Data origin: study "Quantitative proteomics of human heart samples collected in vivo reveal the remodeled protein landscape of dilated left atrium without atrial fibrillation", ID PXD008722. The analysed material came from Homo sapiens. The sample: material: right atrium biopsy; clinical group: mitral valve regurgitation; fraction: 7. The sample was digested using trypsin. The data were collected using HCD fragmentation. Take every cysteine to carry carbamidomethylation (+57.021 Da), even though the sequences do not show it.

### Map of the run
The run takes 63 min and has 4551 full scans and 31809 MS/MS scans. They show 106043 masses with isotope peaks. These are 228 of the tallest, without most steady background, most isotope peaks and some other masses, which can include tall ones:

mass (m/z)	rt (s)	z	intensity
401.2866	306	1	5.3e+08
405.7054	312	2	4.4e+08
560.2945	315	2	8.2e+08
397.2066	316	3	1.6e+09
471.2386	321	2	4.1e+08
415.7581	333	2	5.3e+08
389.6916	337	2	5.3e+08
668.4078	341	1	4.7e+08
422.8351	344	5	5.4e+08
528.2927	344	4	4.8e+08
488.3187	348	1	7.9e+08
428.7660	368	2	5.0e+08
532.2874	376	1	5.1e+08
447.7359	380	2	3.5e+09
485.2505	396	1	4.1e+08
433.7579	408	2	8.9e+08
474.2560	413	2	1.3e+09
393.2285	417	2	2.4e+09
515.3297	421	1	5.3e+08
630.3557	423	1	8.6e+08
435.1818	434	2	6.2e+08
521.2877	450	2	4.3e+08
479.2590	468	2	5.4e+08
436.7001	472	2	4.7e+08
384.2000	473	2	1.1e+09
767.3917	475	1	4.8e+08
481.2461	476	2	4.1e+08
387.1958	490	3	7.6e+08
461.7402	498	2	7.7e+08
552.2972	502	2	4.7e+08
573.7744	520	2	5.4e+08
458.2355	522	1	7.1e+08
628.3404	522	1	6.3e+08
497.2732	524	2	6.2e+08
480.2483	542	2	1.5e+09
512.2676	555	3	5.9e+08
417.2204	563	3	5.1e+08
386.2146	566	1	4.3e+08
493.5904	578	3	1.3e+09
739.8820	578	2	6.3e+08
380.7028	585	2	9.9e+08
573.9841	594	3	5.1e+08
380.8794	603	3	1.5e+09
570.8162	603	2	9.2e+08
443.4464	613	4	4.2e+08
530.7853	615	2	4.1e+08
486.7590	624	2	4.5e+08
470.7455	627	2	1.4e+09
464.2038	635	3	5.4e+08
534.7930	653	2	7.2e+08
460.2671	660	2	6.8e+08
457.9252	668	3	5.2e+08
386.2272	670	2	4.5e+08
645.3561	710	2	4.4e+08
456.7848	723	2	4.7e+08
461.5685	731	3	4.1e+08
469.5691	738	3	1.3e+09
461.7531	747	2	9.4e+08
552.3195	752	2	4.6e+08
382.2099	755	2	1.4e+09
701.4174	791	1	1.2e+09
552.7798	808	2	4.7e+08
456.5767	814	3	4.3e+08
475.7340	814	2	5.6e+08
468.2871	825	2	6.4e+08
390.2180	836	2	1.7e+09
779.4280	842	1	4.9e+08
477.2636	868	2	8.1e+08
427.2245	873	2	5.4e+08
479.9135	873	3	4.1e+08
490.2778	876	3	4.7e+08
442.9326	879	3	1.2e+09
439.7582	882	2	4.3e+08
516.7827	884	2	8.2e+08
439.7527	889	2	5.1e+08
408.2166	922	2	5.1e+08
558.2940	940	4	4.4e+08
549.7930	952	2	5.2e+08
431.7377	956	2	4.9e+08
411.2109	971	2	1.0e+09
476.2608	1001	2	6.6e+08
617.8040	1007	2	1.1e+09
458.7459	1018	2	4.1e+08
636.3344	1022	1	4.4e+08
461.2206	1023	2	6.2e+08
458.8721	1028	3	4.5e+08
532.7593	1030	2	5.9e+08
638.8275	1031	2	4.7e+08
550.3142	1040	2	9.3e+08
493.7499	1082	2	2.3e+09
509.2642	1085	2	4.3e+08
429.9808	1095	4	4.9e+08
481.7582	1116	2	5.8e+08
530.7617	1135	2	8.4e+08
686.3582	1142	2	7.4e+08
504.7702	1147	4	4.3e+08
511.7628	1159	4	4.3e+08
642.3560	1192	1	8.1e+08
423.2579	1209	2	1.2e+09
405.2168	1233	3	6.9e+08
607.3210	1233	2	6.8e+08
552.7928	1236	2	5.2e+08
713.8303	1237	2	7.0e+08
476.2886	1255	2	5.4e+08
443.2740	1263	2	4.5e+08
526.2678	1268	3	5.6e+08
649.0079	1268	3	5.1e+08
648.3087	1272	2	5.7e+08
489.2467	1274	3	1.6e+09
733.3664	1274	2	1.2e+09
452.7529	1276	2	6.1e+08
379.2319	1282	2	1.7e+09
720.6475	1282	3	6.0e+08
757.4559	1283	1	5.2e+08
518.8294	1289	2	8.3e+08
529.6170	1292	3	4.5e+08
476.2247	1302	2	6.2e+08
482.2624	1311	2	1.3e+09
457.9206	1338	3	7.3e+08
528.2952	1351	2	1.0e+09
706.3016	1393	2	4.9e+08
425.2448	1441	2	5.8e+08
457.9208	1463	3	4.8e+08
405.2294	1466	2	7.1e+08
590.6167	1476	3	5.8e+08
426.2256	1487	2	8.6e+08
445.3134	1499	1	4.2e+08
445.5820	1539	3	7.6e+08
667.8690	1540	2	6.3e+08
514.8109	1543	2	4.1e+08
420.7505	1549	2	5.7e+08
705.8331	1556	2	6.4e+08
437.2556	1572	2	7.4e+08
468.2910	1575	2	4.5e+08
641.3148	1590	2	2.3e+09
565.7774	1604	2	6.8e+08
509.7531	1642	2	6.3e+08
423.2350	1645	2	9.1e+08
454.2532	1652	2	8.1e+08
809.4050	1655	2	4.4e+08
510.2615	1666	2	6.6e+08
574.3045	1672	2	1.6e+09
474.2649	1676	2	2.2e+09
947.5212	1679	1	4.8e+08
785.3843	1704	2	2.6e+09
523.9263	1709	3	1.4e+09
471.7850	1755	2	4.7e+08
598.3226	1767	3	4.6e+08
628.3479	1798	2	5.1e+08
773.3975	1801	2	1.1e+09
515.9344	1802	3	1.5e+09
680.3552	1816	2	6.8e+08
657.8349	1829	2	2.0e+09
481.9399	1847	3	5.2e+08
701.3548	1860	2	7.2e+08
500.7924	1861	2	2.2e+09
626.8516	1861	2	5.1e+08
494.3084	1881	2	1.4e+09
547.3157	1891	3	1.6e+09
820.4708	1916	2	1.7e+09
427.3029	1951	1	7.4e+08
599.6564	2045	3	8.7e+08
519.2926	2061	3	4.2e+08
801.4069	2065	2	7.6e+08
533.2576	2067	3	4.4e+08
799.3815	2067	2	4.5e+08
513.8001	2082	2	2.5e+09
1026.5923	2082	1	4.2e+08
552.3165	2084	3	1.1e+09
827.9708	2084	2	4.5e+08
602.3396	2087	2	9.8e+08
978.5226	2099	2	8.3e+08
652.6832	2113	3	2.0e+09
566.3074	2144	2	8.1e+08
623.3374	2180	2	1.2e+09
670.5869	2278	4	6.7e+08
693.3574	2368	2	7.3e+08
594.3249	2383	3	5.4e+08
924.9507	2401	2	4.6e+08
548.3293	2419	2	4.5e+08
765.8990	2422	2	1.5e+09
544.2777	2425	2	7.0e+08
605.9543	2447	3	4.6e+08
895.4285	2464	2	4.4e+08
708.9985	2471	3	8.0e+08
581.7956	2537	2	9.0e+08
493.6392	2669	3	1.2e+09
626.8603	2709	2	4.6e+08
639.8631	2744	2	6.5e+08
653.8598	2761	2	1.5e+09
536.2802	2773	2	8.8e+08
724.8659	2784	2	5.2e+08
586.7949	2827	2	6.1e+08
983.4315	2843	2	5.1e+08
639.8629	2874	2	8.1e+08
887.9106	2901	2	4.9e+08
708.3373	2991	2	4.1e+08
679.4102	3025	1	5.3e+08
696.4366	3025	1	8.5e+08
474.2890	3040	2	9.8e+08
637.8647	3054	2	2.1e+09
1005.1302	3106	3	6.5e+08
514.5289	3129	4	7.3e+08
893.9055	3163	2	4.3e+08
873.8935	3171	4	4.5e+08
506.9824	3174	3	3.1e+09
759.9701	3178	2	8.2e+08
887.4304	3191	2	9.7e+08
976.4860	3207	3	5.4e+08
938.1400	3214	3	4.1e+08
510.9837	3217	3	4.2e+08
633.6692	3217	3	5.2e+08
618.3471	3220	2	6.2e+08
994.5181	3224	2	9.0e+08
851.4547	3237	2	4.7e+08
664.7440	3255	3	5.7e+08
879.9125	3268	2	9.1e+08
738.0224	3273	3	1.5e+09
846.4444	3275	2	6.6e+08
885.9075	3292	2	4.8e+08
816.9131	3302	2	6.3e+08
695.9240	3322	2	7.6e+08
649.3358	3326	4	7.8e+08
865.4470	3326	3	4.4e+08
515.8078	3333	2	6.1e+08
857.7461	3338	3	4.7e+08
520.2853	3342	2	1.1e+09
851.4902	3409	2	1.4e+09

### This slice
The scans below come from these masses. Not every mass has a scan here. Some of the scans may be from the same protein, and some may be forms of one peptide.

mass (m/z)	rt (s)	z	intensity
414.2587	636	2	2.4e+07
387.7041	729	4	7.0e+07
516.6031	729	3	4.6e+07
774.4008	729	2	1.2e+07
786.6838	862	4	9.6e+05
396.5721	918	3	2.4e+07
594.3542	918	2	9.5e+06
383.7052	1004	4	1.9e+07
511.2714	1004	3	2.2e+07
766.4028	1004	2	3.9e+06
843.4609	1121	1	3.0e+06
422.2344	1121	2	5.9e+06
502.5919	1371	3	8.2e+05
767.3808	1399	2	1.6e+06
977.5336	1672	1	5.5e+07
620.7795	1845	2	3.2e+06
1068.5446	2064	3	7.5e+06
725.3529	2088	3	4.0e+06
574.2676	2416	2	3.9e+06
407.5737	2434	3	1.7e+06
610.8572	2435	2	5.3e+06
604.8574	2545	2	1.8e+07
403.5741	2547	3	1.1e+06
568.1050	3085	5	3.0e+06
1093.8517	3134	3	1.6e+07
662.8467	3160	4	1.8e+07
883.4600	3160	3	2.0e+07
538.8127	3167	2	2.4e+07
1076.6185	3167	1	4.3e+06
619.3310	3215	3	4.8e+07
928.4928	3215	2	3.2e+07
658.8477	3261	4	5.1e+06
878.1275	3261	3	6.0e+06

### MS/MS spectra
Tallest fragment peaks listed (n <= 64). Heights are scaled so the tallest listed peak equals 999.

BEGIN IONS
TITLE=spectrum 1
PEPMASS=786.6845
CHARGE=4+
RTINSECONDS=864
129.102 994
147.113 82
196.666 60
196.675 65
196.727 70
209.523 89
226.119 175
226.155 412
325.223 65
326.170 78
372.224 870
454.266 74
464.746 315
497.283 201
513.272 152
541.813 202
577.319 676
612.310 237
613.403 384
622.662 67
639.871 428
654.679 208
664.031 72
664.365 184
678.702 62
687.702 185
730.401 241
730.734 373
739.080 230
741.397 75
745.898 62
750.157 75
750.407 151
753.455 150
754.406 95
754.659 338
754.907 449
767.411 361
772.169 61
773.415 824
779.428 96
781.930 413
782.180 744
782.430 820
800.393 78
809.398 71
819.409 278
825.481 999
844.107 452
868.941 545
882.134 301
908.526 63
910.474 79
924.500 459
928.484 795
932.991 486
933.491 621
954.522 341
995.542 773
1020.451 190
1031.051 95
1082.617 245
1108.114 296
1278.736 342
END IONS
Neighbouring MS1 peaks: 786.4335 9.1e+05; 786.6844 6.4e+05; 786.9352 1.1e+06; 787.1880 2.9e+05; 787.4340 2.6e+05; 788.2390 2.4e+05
ID: RPKDDSTKPKPEEEVKPVKEPDIKPQK isolated at M+1 (firm, 99%)
Protein: BRO1 domain-containing protein BROX (BROX, Q5VW32)
Peak identities: 129.102 = y1-H2O; 147.113 = y1; 226.119 = int. PQ; 226.155 = int. PK; 325.223 = int. VKP; 326.170 = int. PDI; 372.224 = y3; 454.266 = int. EVKP; 464.746 = b8 2+; 497.283 = b4; 513.272 = b9 2+; 541.813 = y9 2+; 577.319 = b10 2+; 612.310 = b5; 613.403 = y5; 639.871 = y11 2+; 654.679 = b17 3+; 664.031 = y17 3+; 664.365 = y17 3+ 13C; 687.702 = b18 3+; 730.401 = b19 3+; 730.734 = b19 3+ 13C; 739.080 = y19 3+; 753.455 = y13 2+; 773.415 = b20 3+; 781.930 = prec-H2O 4+; 782.180 = prec-NH3 4+; 782.430 = prec-NH3 4+ 13C; 800.393 = b7; 819.409 = b14 2+; 825.481 = y7; 844.107 = b22 3+; 868.941 = b15 2+; 910.474 = b8-H2O; 924.500 = b24 3+; 928.484 = b8; 932.991 = b16 2+; 933.491 = b16 2+ 13C; 954.522 = y8; 995.542 = y17 2+; 1031.051 = b18 2+; 1082.617 = y9; 1108.114 = y19 2+; 1278.736 = y11

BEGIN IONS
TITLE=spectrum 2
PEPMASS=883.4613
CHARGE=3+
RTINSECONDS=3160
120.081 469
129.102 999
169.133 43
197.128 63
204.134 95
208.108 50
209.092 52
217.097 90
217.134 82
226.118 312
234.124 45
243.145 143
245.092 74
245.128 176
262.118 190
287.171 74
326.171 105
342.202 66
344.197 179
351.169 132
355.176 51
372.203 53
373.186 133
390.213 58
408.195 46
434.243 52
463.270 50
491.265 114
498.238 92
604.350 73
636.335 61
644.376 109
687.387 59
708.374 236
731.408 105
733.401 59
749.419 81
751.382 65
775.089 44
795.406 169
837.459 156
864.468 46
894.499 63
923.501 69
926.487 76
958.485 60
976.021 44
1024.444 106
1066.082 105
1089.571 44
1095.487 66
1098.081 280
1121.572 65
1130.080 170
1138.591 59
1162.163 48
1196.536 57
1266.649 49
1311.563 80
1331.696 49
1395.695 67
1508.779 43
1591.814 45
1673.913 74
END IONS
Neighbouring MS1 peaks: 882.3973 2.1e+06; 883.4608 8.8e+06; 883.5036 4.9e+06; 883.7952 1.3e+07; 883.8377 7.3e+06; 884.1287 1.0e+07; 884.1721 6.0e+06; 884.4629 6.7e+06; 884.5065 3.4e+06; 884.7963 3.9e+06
ID: FNKPFVFLM[Oxidation]IEQNTKSPLFM[Oxidation]GK (firm, 99%)
Protein: Alpha-1-antitrypsin (SERPINA1, P01009)
Peak identities: 120.081 = imm F; 129.102 = y1-H2O; 204.134 = y2; 234.124 = a2; 245.092 = b2-NH3; 262.118 = b2; 287.171 = y3-CH4SO; 344.197 = int. PFV; 351.169 = y3; 372.203 = b3-H2O; 373.186 = b3-NH3; 390.213 = b3; 408.195 = int. FLM[Oxidation]; 434.243 = y4-CH4SO; 491.265 = int. PFVF; 498.238 = y4; 604.350 = int. PFVFL; 644.376 = y6-CH4SO; 708.374 = y6; 731.408 = y7-CH4SO; 733.401 = b6; 751.382 = int. PFVFLM[Oxidation]; 795.406 = y7; 923.501 = y8; 926.487 = y16-CH4SO 2+; 958.485 = y16 2+; 1098.081 = y19-CH4SO 2+; 1121.572 = y10-NH3; 1130.080 = y19 2+; 1138.591 = y10; 1266.649 = y11; 1331.696 = y12-CH4SO; 1395.695 = y12; 1508.779 = y13; 1591.814 = y14-CH4SO

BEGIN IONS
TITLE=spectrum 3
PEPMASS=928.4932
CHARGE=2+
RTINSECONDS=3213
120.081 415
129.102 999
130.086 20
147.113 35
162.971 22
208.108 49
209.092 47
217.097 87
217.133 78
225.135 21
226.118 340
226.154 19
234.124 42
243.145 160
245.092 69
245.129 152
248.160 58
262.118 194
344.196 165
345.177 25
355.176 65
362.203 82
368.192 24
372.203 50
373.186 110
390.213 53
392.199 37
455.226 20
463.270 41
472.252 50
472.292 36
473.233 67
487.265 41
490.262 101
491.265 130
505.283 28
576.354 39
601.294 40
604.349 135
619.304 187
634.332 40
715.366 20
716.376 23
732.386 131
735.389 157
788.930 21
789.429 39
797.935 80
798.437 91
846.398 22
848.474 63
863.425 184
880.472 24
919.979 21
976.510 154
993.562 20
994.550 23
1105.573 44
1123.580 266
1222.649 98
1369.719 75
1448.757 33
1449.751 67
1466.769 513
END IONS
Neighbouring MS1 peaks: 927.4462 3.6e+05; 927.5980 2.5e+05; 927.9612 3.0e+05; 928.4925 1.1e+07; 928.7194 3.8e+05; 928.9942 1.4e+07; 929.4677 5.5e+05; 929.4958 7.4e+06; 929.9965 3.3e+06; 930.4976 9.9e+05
ID: FNKPFVFLMIEQNTK (firm, 99%)
Protein: Alpha-1-antitrypsin (SERPINA1, P01009)
Peak identities: 120.081 = imm F; 129.102 = y1-H2O; 130.086 = y1-NH3; 147.113 = y1; 217.133 = int. PF-CO; 226.154 = int. KP; 234.124 = a2; 243.145 = int. NK; 245.092 = b2-NH3; 245.129 = int. PF; 248.160 = y2; 262.118 = b2; 344.196 = y3-H2O; 345.177 = y3-NH3; 362.203 = y3; 372.203 = b3-H2O; 373.186 = b3-NH3; 390.213 = b3; 392.199 = int. FLM; 472.252 = y4-H2O; 472.292 = int. KPFV; 473.233 = y4-NH3; 487.265 = b4; 490.262 = y4; 491.265 = int. PFVF; 505.283 = int. FLMI; 601.294 = y5-H2O; 604.349 = int. PFVFL; 619.304 = y5; 634.332 = b5; 715.366 = y6-NH3; 716.376 = b6-NH3; 732.386 = y6; 735.389 = int. PFVFLM; 788.930 = y13-H2O 2+; 789.429 = y13-NH3 2+; 797.935 = y13 2+; 798.437 = y13 2+ 13C; 846.398 = y7-NH3; 863.425 = y7; 880.472 = b7; 919.979 = prec-NH3 2+; 976.510 = y8; 993.562 = b8; 1105.573 = y9-H2O; 1123.580 = y9; 1222.649 = y10; 1369.719 = y11; 1448.757 = y12-H2O; 1449.751 = y12-NH3; 1466.769 = y12

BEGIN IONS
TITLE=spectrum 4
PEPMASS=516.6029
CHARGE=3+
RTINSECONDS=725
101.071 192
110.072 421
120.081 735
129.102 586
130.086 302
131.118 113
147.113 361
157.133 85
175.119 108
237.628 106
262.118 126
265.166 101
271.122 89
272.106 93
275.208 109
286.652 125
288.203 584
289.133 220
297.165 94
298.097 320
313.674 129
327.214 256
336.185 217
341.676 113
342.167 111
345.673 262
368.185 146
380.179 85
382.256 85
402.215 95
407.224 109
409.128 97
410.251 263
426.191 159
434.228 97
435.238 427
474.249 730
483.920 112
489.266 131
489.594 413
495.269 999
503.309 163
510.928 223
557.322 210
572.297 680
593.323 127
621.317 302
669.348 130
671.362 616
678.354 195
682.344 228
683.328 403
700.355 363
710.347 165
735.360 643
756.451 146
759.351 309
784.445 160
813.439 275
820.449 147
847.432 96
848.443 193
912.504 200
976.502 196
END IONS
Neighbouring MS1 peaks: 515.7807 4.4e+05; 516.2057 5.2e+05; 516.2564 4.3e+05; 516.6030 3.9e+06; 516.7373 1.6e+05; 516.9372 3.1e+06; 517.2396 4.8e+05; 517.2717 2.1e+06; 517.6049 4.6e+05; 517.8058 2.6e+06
ID: RLGM[Oxidation]FNIQHCKK (firm, 99%)
Protein: Alpha-1-antitrypsin (SERPINA1, P01009)
Peak identities: 101.071 = imm Q; 110.072 = imm H; 120.081 = imm F; 129.102 = y1-H2O; 130.086 = y1-NH3; 147.113 = y1; 237.628 = b4 2+; 262.118 = int. FN; 275.208 = y2; 286.652 = y4 2+; 289.133 = int. CK; 298.097 = int. HC; 327.214 = b3; 342.167 = y5-NH3 2+; 368.185 = b6 2+; 407.224 = y6 2+; 410.251 = b4-CH4SO; 426.191 = int. HCK; 435.238 = y3; 474.249 = b4; 495.269 = prec-CH4SO 3+; 510.928 = prec-NH3 3+; 557.322 = b5-CH4SO; 572.297 = y4; 593.323 = a5; 621.317 = b5; 671.362 = b6-CH4SO; 683.328 = y5-NH3; 700.355 = y5; 735.360 = b6; 784.445 = b7-CH4SO; 813.439 = y6; 820.449 = a7; 848.443 = b7; 912.504 = b8-CH4SO; 976.502 = b8

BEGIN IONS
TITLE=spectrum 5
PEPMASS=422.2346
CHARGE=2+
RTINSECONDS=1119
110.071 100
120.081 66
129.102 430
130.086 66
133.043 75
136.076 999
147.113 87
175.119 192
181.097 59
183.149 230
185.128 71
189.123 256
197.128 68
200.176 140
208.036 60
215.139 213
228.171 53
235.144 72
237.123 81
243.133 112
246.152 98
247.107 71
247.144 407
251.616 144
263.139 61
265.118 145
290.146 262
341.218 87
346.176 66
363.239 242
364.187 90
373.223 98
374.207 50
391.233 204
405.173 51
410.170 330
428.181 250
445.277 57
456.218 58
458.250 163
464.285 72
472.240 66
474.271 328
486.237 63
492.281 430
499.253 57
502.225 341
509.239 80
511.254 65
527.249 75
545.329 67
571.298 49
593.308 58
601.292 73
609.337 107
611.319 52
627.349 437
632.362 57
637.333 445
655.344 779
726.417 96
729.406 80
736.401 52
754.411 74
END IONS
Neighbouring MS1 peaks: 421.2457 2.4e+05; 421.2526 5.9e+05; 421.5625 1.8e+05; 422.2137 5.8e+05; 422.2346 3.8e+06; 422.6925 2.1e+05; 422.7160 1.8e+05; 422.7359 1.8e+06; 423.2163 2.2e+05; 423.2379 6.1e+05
ID: KVYTYVA (good, 90%)
Protein: Cullin-3 (CUL3, Q13618)
Peak identities: 136.076 = imm Y; 189.123 = y2; 200.176 = a2; 228.171 = b2; 235.144 = int. VY-CO; 237.123 = int. YT-CO; 247.107 = int. YT-H2O; 263.139 = int. VY; 265.118 = int. YT; 346.176 = int. VYT-H2O; 363.239 = a3; 364.187 = int. VYT; 373.223 = b3-H2O; 374.207 = b3-NH3; 391.233 = b3; 410.170 = int. YTY-H2O; 428.181 = int. YTY; 464.285 = a4; 474.271 = b4-H2O; 492.281 = b4; 527.249 = int. VYTY; 627.349 = a5; 637.333 = b5-H2O; 655.344 = b5; 726.417 = a6; 736.401 = b6-H2O; 754.411 = b6

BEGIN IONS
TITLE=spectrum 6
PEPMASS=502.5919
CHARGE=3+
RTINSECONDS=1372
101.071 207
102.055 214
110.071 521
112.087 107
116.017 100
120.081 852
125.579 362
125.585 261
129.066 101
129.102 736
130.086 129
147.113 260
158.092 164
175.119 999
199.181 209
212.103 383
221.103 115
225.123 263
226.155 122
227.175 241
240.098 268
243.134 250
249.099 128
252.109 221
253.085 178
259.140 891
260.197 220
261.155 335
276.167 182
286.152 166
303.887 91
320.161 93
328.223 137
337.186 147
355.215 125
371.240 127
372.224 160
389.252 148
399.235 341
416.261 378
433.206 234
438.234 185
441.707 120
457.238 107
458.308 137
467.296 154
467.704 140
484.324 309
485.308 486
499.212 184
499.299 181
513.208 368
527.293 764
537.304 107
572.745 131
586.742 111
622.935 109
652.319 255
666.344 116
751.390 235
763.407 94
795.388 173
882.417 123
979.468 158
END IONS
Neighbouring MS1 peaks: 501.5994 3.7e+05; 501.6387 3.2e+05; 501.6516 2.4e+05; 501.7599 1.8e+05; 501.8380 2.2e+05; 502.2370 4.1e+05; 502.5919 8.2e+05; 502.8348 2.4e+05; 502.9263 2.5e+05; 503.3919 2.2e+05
ID: RELQPSEEVTW[Trp->Kynurenin]K (good, 90%)
Protein: NADH dehydrogenase [ubiquinone] 1 beta subcomplex subunit 1 (NDUFB1, O75438)
Peak identities: 101.071 = imm Q; 102.055 = imm E; 112.087 = imm R-NH3; 129.102 = y1-H2O; 130.086 = y1-NH3; 147.113 = y1; 286.152 = b2; 320.161 = y2-NH3; 337.186 = y2; 371.240 = a3; 399.235 = b3; 433.206 = y7-NH3 2+; 438.234 = y3; 499.299 = a4; 527.293 = b4; 537.304 = y4; 666.344 = y5; 795.388 = y6; 882.417 = y7; 979.468 = y8

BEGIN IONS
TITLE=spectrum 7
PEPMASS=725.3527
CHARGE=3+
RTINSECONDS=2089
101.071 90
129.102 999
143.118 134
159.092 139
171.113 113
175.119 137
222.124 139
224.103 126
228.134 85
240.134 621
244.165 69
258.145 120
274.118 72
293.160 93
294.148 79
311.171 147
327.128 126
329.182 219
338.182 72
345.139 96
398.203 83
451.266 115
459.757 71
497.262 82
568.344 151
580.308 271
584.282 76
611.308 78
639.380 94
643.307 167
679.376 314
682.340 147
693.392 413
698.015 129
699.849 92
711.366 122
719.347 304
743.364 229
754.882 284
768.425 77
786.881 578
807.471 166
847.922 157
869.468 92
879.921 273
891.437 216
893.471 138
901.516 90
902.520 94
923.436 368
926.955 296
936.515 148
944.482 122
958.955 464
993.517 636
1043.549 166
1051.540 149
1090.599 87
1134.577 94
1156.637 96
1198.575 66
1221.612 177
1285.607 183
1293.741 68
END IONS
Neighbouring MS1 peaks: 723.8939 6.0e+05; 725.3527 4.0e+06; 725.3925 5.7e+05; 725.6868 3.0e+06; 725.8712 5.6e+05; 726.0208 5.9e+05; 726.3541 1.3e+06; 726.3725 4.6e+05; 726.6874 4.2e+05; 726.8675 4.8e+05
ID: EKASWSSLSM[Oxidation]DEKVELYR (firm, 99%)
Protein: Cytochrome c oxidase subunit 4 isoform 1, mitochondrial (COX4I1, P13073)
Peak identities: 159.092 = imm W; 175.119 = y1; 240.134 = b2-H2O; 258.145 = b2; 274.118 = int. SW; 311.171 = b3-H2O; 329.182 = b3; 338.182 = y2; 398.203 = b4-H2O; 451.266 = y3; 459.757 = y7-H2O 2+; 580.308 = y4; 584.282 = b5-H2O; 611.308 = y10-CH4SO 2+; 643.307 = y10 2+; 679.376 = y5; 682.340 = y17 3+; 699.849 = y11 2+; 711.366 = y12-CH4SO 2+; 719.347 = prec-H2O 3+; 743.364 = y12 2+; 754.882 = y13-CH4SO 2+; 786.881 = y13 2+; 807.471 = y6; 847.922 = y14-CH4SO 2+; 879.921 = y14 2+; 891.437 = y15-CH4SO 2+; 923.436 = y15 2+; 926.955 = y16-CH4SO 2+; 936.515 = y7; 958.955 = y16 2+; 1051.540 = y8; 1134.577 = y9-CH4SO; 1198.575 = y9; 1221.612 = y10-CH4SO; 1285.607 = y10

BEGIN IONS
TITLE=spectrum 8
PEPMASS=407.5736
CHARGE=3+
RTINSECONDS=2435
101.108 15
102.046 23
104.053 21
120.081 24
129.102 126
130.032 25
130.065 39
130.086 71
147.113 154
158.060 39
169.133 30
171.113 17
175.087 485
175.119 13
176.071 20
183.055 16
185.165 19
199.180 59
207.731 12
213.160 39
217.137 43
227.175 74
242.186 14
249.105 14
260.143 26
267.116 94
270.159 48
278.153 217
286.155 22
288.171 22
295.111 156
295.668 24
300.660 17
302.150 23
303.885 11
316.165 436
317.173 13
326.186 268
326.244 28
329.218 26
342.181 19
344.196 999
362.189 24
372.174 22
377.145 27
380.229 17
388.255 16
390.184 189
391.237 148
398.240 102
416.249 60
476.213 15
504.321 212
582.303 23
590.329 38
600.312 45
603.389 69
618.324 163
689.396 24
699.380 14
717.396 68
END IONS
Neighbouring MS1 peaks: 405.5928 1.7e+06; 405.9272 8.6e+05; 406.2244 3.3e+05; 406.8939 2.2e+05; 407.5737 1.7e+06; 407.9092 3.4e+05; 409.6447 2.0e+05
ID: KLSSW[Oxidation]VLLMK (good, 90%)
Protein: Alpha-1-antitrypsin (SERPINA1, P01009)
Peak identities: 101.108 = a1; 104.053 = imm M; 129.102 = y1-H2O; 130.086 = y1-NH3; 147.113 = y1; 242.186 = b2; 260.143 = y2-H2O; 278.153 = y2; 300.660 = b5-H2O 2+; 326.244 = int. VLL; 329.218 = b3; 377.145 = int. SSW[Oxidation]; 388.255 = a4; 391.237 = y3; 398.240 = b4-H2O; 416.249 = b4; 476.213 = int. SSW[Oxidation]V; 504.321 = y4; 590.329 = a5; 600.312 = b5-H2O; 603.389 = y5; 618.324 = b5; 689.396 = a6; 699.380 = b6-H2O; 717.396 = b6

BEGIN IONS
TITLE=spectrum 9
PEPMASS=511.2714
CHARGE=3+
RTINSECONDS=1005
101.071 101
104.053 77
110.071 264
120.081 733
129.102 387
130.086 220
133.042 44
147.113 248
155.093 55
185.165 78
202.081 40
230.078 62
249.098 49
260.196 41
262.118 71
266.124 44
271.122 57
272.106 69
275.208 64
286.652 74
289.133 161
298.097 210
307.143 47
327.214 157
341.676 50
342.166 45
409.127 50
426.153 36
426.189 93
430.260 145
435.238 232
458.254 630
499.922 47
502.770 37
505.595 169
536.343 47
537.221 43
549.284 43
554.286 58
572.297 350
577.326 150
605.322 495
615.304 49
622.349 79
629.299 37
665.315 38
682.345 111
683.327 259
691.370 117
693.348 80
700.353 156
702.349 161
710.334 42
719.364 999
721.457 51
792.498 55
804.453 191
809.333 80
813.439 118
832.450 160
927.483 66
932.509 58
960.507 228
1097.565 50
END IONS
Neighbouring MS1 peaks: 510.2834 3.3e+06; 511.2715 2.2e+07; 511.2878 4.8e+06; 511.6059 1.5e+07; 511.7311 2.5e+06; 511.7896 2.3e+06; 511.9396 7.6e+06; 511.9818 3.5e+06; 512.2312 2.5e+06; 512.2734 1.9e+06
Against scan 4, this peptide measures about 15.99 Da lighter. The peaks in common include scan 4's b3, y1, y2, y3, y4, y4 2+, y5 and y6. Moved by the same mass: that scan's b4 to 458.254, b5 to 605.322, b6 to 719.364, b7 to 832.450, b8 to 960.507.
ID: RLGMFNIQHCKK (firm, 99%)
Protein: Alpha-1-antitrypsin (SERPINA1, P01009)
Peak identities: 101.071 = imm Q; 104.053 = imm M; 110.071 = imm H; 120.081 = imm F; 129.102 = y1-H2O; 130.086 = y1-NH3; 133.042 = imm C(cam); 147.113 = y1; 262.118 = int. FN; 266.124 = int. QH; 275.208 = y2; 286.652 = y4 2+; 289.133 = int. CK; 298.097 = int. HC; 327.214 = b3; 342.166 = y5-NH3 2+; 426.153 = int. QHC; 426.189 = int. HCK; 430.260 = a4; 435.238 = y3; 458.254 = b4; 505.595 = prec-NH3 3+; 549.284 = b9 2+; 554.286 = y4-H2O; 572.297 = y4; 577.326 = a5; 605.322 = b5; 629.299 = b10 2+; 683.327 = y5-NH3; 691.370 = a6; 693.348 = b11 2+; 700.353 = y5; 719.364 = b6; 804.453 = a7; 813.439 = y6; 832.450 = b7; 927.483 = y7; 932.509 = a8; 960.507 = b8; 1097.565 = b9

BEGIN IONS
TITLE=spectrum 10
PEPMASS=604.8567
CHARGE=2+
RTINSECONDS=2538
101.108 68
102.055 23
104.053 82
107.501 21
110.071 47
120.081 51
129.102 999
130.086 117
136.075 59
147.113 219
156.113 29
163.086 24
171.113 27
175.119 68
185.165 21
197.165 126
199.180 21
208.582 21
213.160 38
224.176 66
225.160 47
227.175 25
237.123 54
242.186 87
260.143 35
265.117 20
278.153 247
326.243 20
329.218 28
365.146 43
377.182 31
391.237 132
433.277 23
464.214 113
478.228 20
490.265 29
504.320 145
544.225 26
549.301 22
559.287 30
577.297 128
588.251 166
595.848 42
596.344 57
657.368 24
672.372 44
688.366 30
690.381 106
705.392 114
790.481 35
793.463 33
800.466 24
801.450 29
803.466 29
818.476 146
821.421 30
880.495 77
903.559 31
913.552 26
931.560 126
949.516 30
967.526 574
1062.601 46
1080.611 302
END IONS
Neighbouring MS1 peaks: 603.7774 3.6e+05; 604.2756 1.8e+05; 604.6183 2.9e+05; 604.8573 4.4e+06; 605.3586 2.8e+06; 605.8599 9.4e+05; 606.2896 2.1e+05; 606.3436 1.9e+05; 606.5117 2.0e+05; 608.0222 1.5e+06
Relative to scan 8, the neutral mass is about 12.00 Da lighter. Recurring here: that scan's b2, b3, y1, y2, y3 and y4. Moved by the same mass: scan 8's b6 to 705.392.
ID: KLSSW[Trp->Kynurenin]VLLMK (good, 90%)
Protein: Alpha-1-antitrypsin (SERPINA1, P01009)
Peak identities: 101.108 = a1; 104.053 = imm M; 129.102 = y1-H2O; 130.086 = y1-NH3; 147.113 = y1; 185.165 = int. VL-CO; 199.180 = int. LL-CO; 213.160 = int. VL; 224.176 = b2-H2O; 225.160 = b2-NH3; 227.175 = int. LL; 242.186 = b2; 260.143 = y2-H2O; 278.153 = y2; 326.243 = int. VLL; 329.218 = b3; 365.146 = int. SSW[Trp->Kynurenin]; 377.182 = int. SW[Trp->Kynurenin]V; 391.237 = y3; 464.214 = int. SSW[Trp->Kynurenin]V; 478.228 = int. LSSW[Trp->Kynurenin]; 490.265 = int. SW[Trp->Kynurenin]VL; 504.320 = y4; 595.848 = prec-H2O 2+; 596.344 = prec-NH3 2+; 688.366 = b6-NH3; 705.392 = b6; 790.481 = a7; 793.463 = y6; 800.466 = b7-H2O; 801.450 = b7-NH3; 818.476 = b7; 880.495 = y7; 903.559 = a8; 913.552 = b8-H2O; 931.560 = b8; 949.516 = y8-H2O; 967.526 = y8; 1062.601 = b9; 1080.611 = y9

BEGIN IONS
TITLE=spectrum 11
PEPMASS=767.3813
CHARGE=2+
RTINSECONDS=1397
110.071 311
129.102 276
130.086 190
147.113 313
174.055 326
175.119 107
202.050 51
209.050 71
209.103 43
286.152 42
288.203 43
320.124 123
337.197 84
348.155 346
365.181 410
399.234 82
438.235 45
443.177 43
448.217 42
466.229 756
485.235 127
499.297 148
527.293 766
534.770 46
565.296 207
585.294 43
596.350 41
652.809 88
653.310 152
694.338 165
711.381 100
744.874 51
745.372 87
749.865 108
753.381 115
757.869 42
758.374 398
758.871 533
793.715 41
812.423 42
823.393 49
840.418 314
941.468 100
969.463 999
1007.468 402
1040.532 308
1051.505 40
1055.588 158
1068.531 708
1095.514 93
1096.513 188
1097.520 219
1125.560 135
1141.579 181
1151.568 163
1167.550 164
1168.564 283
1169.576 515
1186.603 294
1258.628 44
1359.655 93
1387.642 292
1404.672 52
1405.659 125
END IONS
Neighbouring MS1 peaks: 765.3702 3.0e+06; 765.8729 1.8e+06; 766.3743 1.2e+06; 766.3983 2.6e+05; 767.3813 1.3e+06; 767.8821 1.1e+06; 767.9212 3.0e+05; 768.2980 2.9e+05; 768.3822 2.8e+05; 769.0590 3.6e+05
Relative to scan 6, this peptide measures about 27.99 Da heavier. Shared peaks include that scan's b2, b3, b4 and y1. Shifted by that mass: that scan's y2 to 365.181, y3 to 466.229, y4 to 565.296, y5 to 694.338, y6 to 823.393.
ID: RELQPSEEVTW[Dioxidation]K (good, 90%)
Protein: NADH dehydrogenase [ubiquinone] 1 beta subcomplex subunit 1 (NDUFB1, O75438)
Peak identities: 129.102 = y1-H2O; 130.086 = y1-NH3; 147.113 = y1; 286.152 = b2; 320.124 = int. TW[Dioxidation]; 348.155 = y2-NH3; 365.181 = y2; 399.234 = b3; 443.177 = int. PSEE; 448.217 = y3-H2O; 466.229 = y3; 485.235 = b8 2+; 499.297 = a4; 527.293 = b4; 534.770 = b9 2+; 565.296 = y4; 585.294 = b10 2+; 694.338 = y5; 711.381 = b6; 758.374 = prec-H2O 2+; 758.871 = prec-NH3 2+; 812.423 = a7; 823.393 = y6; 840.418 = b7; 941.468 = a8; 969.463 = b8; 1007.468 = y8; 1040.532 = a9; 1051.505 = b9-NH3; 1068.531 = b9; 1141.579 = a10; 1151.568 = b10-H2O; 1169.576 = b10; 1359.655 = y11-H2O; 1387.642 = b11

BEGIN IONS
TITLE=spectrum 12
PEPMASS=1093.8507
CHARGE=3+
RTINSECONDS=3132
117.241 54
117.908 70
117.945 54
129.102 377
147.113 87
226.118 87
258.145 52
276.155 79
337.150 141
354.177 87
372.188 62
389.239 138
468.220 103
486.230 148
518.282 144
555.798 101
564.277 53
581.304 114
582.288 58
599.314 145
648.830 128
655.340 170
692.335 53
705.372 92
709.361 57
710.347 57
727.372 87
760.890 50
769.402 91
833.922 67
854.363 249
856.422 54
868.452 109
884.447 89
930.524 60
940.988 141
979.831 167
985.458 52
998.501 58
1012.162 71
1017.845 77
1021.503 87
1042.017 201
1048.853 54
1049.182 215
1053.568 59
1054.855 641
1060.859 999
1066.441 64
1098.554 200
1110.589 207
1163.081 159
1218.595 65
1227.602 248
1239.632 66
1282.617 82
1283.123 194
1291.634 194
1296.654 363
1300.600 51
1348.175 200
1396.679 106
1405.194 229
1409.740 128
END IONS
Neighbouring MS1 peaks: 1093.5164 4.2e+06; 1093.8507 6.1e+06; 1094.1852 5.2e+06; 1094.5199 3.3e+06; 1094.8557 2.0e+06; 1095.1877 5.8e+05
ID: no confident match

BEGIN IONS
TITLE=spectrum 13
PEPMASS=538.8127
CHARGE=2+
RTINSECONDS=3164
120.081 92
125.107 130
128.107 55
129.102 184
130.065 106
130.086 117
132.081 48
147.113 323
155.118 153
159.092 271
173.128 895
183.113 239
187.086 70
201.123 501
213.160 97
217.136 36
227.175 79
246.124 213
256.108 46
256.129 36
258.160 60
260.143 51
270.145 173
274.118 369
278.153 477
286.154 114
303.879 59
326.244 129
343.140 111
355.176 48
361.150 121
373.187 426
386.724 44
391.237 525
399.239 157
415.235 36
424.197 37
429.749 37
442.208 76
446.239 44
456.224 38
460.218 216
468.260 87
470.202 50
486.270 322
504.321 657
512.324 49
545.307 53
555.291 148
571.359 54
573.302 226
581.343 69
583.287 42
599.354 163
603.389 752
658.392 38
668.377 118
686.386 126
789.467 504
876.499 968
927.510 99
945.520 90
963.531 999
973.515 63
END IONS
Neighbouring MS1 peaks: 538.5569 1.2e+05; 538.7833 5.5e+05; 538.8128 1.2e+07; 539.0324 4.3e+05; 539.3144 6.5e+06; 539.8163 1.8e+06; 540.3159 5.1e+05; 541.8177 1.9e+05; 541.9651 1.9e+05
Compared with scan 10, the neutral mass is about 132.09 Da lighter. Shared peaks include scan 10's y1, y2, y3 and y4. Moved by the same mass: scan 10's b6 to 573.302 (b5 here), b7 to 686.386 (b6 here).
ID: LSSWVLLMK (firm, 99%)
Protein: Alpha-1-antitrypsin (SERPINA1, P01009)
Peak identities: 129.102 = y1-H2O; 130.086 = y1-NH3; 147.113 = y1; 159.092 = imm W; 173.128 = a2; 183.113 = b2-H2O; 201.123 = b2; 213.160 = int. VL; 227.175 = int. LL; 246.124 = int. SW-CO; 256.108 = int. SW-H2O; 258.160 = int. WV-CO; 260.143 = y2-H2O; 270.145 = b3-H2O; 274.118 = int. SW; 278.153 = y2; 286.154 = int. WV; 326.244 = int. VLL; 343.140 = int. SSW-H2O; 355.176 = int. SWV-H2O; 361.150 = int. SSW; 373.187 = int. SWV; 386.724 = y6-NH3 2+; 391.237 = y3; 399.239 = int. WVL; 429.749 = y7-H2O 2+; 456.224 = b4-H2O; 460.218 = int. SSWV; 486.270 = int. SWVL; 504.321 = y4; 512.324 = int. WVLL; 545.307 = a5; 555.291 = b5-H2O; 573.302 = b5; 603.389 = y5; 658.392 = a6; 668.377 = b6-H2O; 686.386 = b6; 789.467 = y6; 876.499 = y7; 945.520 = y8-H2O; 963.531 = y8

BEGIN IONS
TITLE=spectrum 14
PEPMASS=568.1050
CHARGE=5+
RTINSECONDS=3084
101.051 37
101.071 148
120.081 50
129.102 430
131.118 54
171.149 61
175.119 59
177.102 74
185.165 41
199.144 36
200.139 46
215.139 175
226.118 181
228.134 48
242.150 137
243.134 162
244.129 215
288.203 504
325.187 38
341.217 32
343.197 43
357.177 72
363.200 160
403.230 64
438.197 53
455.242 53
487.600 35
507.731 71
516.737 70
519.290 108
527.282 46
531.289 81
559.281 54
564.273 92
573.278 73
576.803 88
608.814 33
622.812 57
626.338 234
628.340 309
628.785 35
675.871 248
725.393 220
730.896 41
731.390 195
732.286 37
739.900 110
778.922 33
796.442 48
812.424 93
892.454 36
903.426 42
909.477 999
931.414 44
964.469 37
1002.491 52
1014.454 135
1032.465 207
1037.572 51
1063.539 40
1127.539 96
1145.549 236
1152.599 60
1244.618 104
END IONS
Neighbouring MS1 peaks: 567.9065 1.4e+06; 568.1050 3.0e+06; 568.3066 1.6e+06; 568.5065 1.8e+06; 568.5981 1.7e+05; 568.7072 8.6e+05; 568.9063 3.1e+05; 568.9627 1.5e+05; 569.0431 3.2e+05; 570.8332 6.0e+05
ID: unassigned

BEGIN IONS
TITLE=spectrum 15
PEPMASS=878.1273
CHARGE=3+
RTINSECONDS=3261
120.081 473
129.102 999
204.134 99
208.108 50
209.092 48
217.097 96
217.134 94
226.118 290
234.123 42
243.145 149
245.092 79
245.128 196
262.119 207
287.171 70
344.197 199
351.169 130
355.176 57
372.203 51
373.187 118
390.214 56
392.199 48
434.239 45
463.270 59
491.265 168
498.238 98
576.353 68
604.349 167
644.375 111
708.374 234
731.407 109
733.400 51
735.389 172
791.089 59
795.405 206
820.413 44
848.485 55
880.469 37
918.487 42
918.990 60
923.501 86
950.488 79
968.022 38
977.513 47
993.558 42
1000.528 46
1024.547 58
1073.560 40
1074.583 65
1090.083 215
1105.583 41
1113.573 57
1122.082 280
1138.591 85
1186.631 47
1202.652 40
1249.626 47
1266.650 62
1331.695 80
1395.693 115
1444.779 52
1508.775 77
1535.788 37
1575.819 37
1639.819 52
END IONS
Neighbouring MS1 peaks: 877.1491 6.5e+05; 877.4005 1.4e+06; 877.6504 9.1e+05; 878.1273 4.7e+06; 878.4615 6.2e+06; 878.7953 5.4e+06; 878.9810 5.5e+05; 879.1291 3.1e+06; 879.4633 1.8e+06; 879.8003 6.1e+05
Relative to scan 2, this peptide measures about 16.00 Da lighter. The peaks in common include scan 2's y4, y6, y7, y8, y10, y11, y12 and y13. Shifted by that mass, divided by the ion's charge: that scan's y16 2+ to 950.488, y19 2+ to 1122.082.
ID: FNKPFVFLMIEQNTKSPLFM[Oxidation]GK (firm, 99%)
Protein: Alpha-1-antitrypsin (SERPINA1, P01009)
Peak identities: 120.081 = imm F; 129.102 = y1-H2O; 204.134 = y2; 217.134 = int. PF-CO; 234.123 = a2; 243.145 = int. NK; 245.092 = b2-NH3; 245.128 = int. PF; 262.119 = b2; 287.171 = y3-CH4SO; 344.197 = int. PFV; 351.169 = y3; 372.203 = b3-H2O; 373.187 = b3-NH3; 390.214 = b3; 392.199 = int. FLM; 434.239 = y4-CH4SO; 491.265 = int. PFVF; 498.238 = y4; 604.349 = int. PFVFL; 644.375 = y6-CH4SO; 708.374 = y6; 731.407 = y7-CH4SO; 733.400 = b6; 735.389 = int. PFVFLM; 791.089 = y20 3+; 795.405 = y7; 820.413 = y14 2+; 880.469 = b7; 918.487 = y16-CH4SO 2+; 918.990 = y16-CH4SO 2+ 13C; 923.501 = y8; 950.488 = y16 2+; 993.558 = b8; 1024.547 = y9; 1073.560 = y18 2+; 1090.083 = y19-CH4SO 2+; 1113.573 = y19-NH3 2+; 1122.082 = y19 2+; 1138.591 = y10; 1202.652 = y11-CH4SO; 1249.626 = y11-NH3; 1266.650 = y11; 1331.695 = y12-CH4SO; 1395.693 = y12; 1444.779 = y13-CH4SO; 1508.775 = y13; 1575.819 = y14-CH4SO; 1639.819 = y14

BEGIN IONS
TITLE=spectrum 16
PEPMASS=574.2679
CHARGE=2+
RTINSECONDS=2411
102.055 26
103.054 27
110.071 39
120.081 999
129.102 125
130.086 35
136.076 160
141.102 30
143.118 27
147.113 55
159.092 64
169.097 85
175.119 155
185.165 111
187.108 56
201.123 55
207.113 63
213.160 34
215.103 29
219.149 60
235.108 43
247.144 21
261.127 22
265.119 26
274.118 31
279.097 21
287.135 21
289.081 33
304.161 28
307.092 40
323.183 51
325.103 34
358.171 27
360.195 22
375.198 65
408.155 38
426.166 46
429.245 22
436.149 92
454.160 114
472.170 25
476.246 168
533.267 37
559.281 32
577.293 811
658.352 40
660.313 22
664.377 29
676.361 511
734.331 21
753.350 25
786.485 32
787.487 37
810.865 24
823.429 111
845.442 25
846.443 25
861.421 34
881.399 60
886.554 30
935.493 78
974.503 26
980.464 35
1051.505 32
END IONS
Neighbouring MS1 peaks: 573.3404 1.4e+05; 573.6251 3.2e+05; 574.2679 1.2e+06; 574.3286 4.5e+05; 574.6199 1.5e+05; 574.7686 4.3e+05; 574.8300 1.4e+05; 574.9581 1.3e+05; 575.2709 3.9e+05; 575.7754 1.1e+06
ID: not identified

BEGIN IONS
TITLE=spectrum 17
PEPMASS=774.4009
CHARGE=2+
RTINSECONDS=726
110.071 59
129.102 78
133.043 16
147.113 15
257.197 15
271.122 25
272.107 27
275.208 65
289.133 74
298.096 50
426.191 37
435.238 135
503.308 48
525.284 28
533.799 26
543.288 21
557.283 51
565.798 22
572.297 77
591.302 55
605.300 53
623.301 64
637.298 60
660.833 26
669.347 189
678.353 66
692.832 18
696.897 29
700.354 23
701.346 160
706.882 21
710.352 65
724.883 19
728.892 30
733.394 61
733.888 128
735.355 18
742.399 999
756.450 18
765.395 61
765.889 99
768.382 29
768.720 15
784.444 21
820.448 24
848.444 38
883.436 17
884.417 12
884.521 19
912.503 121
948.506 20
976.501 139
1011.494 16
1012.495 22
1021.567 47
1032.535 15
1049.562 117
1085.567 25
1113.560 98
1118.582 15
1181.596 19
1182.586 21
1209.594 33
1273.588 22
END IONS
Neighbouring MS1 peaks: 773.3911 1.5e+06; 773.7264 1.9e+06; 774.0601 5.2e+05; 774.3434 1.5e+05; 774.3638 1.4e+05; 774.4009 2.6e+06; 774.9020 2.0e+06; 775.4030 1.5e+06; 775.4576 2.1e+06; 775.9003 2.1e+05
The same neutral mass as scan 4, in a different charge state and at about the same time. Recurring here: scan 4's b6, b7, b8, y1, y2, y3, y4 and y5.
ID: RLGM[Oxidation]FNIQHCKK (firm, 99%)
Protein: Alpha-1-antitrypsin (SERPINA1, P01009)
Peak identities: 110.071 = imm H; 129.102 = y1-H2O; 133.043 = imm C(cam); 147.113 = y1; 257.197 = y2-H2O; 275.208 = y2; 426.191 = int. HCK; 435.238 = y3; 557.283 = b9 2+; 572.297 = y4; 637.298 = b10 2+; 692.832 = b11-NH3 2+; 700.354 = y5; 701.346 = b11 2+; 735.355 = b6; 742.399 = prec-CH4SO 2+; 765.395 = prec-H2O 2+; 765.889 = prec-NH3 2+; 784.444 = b7-CH4SO; 820.448 = a7; 848.444 = b7; 912.503 = b8-CH4SO; 948.506 = a8; 976.501 = b8; 1049.562 = b9-CH4SO; 1085.567 = a9; 1113.560 = b9; 1209.594 = b10-CH4SO; 1273.588 = b10

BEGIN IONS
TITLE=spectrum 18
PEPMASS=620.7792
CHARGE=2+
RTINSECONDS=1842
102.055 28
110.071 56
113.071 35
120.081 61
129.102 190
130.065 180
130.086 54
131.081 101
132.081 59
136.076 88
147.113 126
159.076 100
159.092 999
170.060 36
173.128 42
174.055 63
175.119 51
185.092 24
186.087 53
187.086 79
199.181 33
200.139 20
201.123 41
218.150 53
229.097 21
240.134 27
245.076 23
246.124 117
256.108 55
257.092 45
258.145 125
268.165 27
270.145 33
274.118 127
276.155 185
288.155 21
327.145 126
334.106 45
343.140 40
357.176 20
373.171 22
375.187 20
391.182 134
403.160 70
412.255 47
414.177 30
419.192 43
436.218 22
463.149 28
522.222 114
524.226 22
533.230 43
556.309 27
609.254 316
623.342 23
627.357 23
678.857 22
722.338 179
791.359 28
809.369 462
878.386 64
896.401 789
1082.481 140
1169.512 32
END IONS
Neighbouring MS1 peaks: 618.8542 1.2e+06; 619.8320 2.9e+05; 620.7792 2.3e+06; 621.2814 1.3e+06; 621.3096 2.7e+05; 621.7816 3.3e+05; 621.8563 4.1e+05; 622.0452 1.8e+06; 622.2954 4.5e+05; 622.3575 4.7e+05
ID: ASWSSLSMDEK (firm, 99%)
Protein: Cytochrome c oxidase subunit 4 isoform 1, mitochondrial (COX4I1, P13073)
Peak identities: 102.055 = imm E; 129.102 = y1-H2O; 130.086 = y1-NH3; 131.081 = a2; 147.113 = y1; 159.076 = b2; 159.092 = imm W; 173.128 = int. SL-CO; 201.123 = int. SL; 245.076 = int. DE; 246.124 = int. SW-CO; 256.108 = int. SW-H2O; 258.145 = y2-H2O; 270.145 = int. SSL-H2O; 274.118 = int. SW; 276.155 = y2; 288.155 = int. SSL; 327.145 = b3-H2O; 334.106 = int. SMD; 373.171 = y3-H2O; 375.187 = int. SSLS; 391.182 = y3; 414.177 = b4-H2O; 419.192 = int. SLSM; 463.149 = int. SMDE; 522.222 = y4; 533.230 = y9-NH3 2+; 609.254 = y5; 722.338 = y6; 791.359 = y7-H2O; 809.369 = y7; 878.386 = y8-H2O; 896.401 = y8; 1082.481 = y9; 1169.512 = y10

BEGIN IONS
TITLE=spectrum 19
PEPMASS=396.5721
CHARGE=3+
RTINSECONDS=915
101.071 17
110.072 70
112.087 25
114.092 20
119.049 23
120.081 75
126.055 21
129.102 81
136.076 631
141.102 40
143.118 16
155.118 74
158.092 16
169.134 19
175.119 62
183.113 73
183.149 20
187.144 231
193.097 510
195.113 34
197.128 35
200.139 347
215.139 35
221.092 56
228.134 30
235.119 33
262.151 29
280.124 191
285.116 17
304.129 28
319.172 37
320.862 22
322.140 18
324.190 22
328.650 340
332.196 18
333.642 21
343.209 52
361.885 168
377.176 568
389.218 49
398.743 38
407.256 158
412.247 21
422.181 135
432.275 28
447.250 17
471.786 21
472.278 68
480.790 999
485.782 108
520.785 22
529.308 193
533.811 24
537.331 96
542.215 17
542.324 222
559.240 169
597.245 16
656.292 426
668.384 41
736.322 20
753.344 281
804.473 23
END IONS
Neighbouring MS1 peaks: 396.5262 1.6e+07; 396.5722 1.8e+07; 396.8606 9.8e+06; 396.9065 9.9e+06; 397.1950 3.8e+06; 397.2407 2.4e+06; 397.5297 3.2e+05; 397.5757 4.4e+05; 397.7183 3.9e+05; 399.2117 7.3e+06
ID: NIFKRPLGSR (firm, 99%)
Protein: Collagen alpha-3(VI) chain (COL6A3, P12111)
Peak identities: 112.087 = imm R-NH3; 120.081 = imm F; 158.092 = y1-NH3; 175.119 = y1; 200.139 = a2; 228.134 = b2; 262.151 = y2; 319.172 = y3; 320.862 = y8 3+; 343.209 = y6 2+; 398.743 = y7-NH3 2+; 407.256 = y7 2+; 471.786 = y8-H2O 2+; 472.278 = y8-NH3 2+; 480.790 = y8 2+; 529.308 = y5; 537.331 = y9 2+; 668.384 = y6-NH3
Looks chimeric with: GYTLPPHCSR (3+, m/z 396.53): 221.092 = b2; 322.140 = b3; 422.181 = y3; 559.240 = y4; 656.292 = y5; 753.344 = y6

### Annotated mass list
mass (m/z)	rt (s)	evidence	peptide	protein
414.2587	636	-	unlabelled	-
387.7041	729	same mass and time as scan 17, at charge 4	RLGM[Oxidation]FNIQHCKK	SERPINA1
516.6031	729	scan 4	RLGM[Oxidation]FNIQHCKK	SERPINA1
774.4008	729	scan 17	RLGM[Oxidation]FNIQHCKK	SERPINA1
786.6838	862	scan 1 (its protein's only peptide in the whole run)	RPKDDSTKPKPEEEVKPVKEPDIKPQK isolated at M+1	BROX (rests on one peptide)
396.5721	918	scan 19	NIFKRPLGSR	COL6A3
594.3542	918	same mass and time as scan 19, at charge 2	NIFKRPLGSR	COL6A3
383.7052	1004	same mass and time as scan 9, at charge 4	RLGMFNIQHCKK	SERPINA1
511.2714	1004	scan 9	RLGMFNIQHCKK	SERPINA1
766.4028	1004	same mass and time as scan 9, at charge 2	RLGMFNIQHCKK	SERPINA1
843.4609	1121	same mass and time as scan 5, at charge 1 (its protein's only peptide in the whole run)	KVYTYVA	CUL3 (rests on one peptide)
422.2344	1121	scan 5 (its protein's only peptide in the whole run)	KVYTYVA	CUL3 (rests on one peptide)
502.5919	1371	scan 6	RELQPSEEVTW[Trp->Kynurenin]K	NDUFB1
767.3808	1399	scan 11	RELQPSEEVTW[Dioxidation]K	NDUFB1
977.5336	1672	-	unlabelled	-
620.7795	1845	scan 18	ASWSSLSMDEK	COX4I1
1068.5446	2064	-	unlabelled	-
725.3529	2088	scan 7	EKASWSSLSM[Oxidation]DEKVELYR	COX4I1
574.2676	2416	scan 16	unlabelled	-
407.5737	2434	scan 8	KLSSW[Oxidation]VLLMK	SERPINA1
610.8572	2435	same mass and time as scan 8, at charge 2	KLSSW[Oxidation]VLLMK	SERPINA1
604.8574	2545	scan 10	KLSSW[Trp->Kynurenin]VLLMK	SERPINA1
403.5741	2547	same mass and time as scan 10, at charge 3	KLSSW[Trp->Kynurenin]VLLMK	SERPINA1
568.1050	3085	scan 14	unlabelled	-
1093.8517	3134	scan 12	unlabelled	-
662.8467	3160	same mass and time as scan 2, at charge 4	FNKPFVFLM[Oxidation]IEQNTKSPLFM[Oxidation]GK	SERPINA1
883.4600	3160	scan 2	FNKPFVFLM[Oxidation]IEQNTKSPLFM[Oxidation]GK	SERPINA1
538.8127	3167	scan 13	LSSWVLLMK	SERPINA1
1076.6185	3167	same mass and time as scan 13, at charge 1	LSSWVLLMK	SERPINA1
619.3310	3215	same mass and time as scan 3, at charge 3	FNKPFVFLMIEQNTK	SERPINA1
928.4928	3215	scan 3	FNKPFVFLMIEQNTK	SERPINA1
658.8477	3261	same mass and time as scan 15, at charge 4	FNKPFVFLMIEQNTKSPLFM[Oxidation]GK	SERPINA1
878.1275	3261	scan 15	FNKPFVFLMIEQNTKSPLFM[Oxidation]GK	SERPINA1

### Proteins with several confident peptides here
- Scans 2, 3, 4, 8, 9, 10, 13, 15 and 17: 5 peptides of Alpha-1-antitrypsin (SERPINA1, P01009). These scans cover residues 247-267 and 390-411 of its 418 residues.
- Scans 7 and 18: 2 peptides of Cytochrome c oxidase subunit 4 isoform 1, mitochondrial (COX4I1, P13073). These scans cover residues 66-83 of its 169 residues.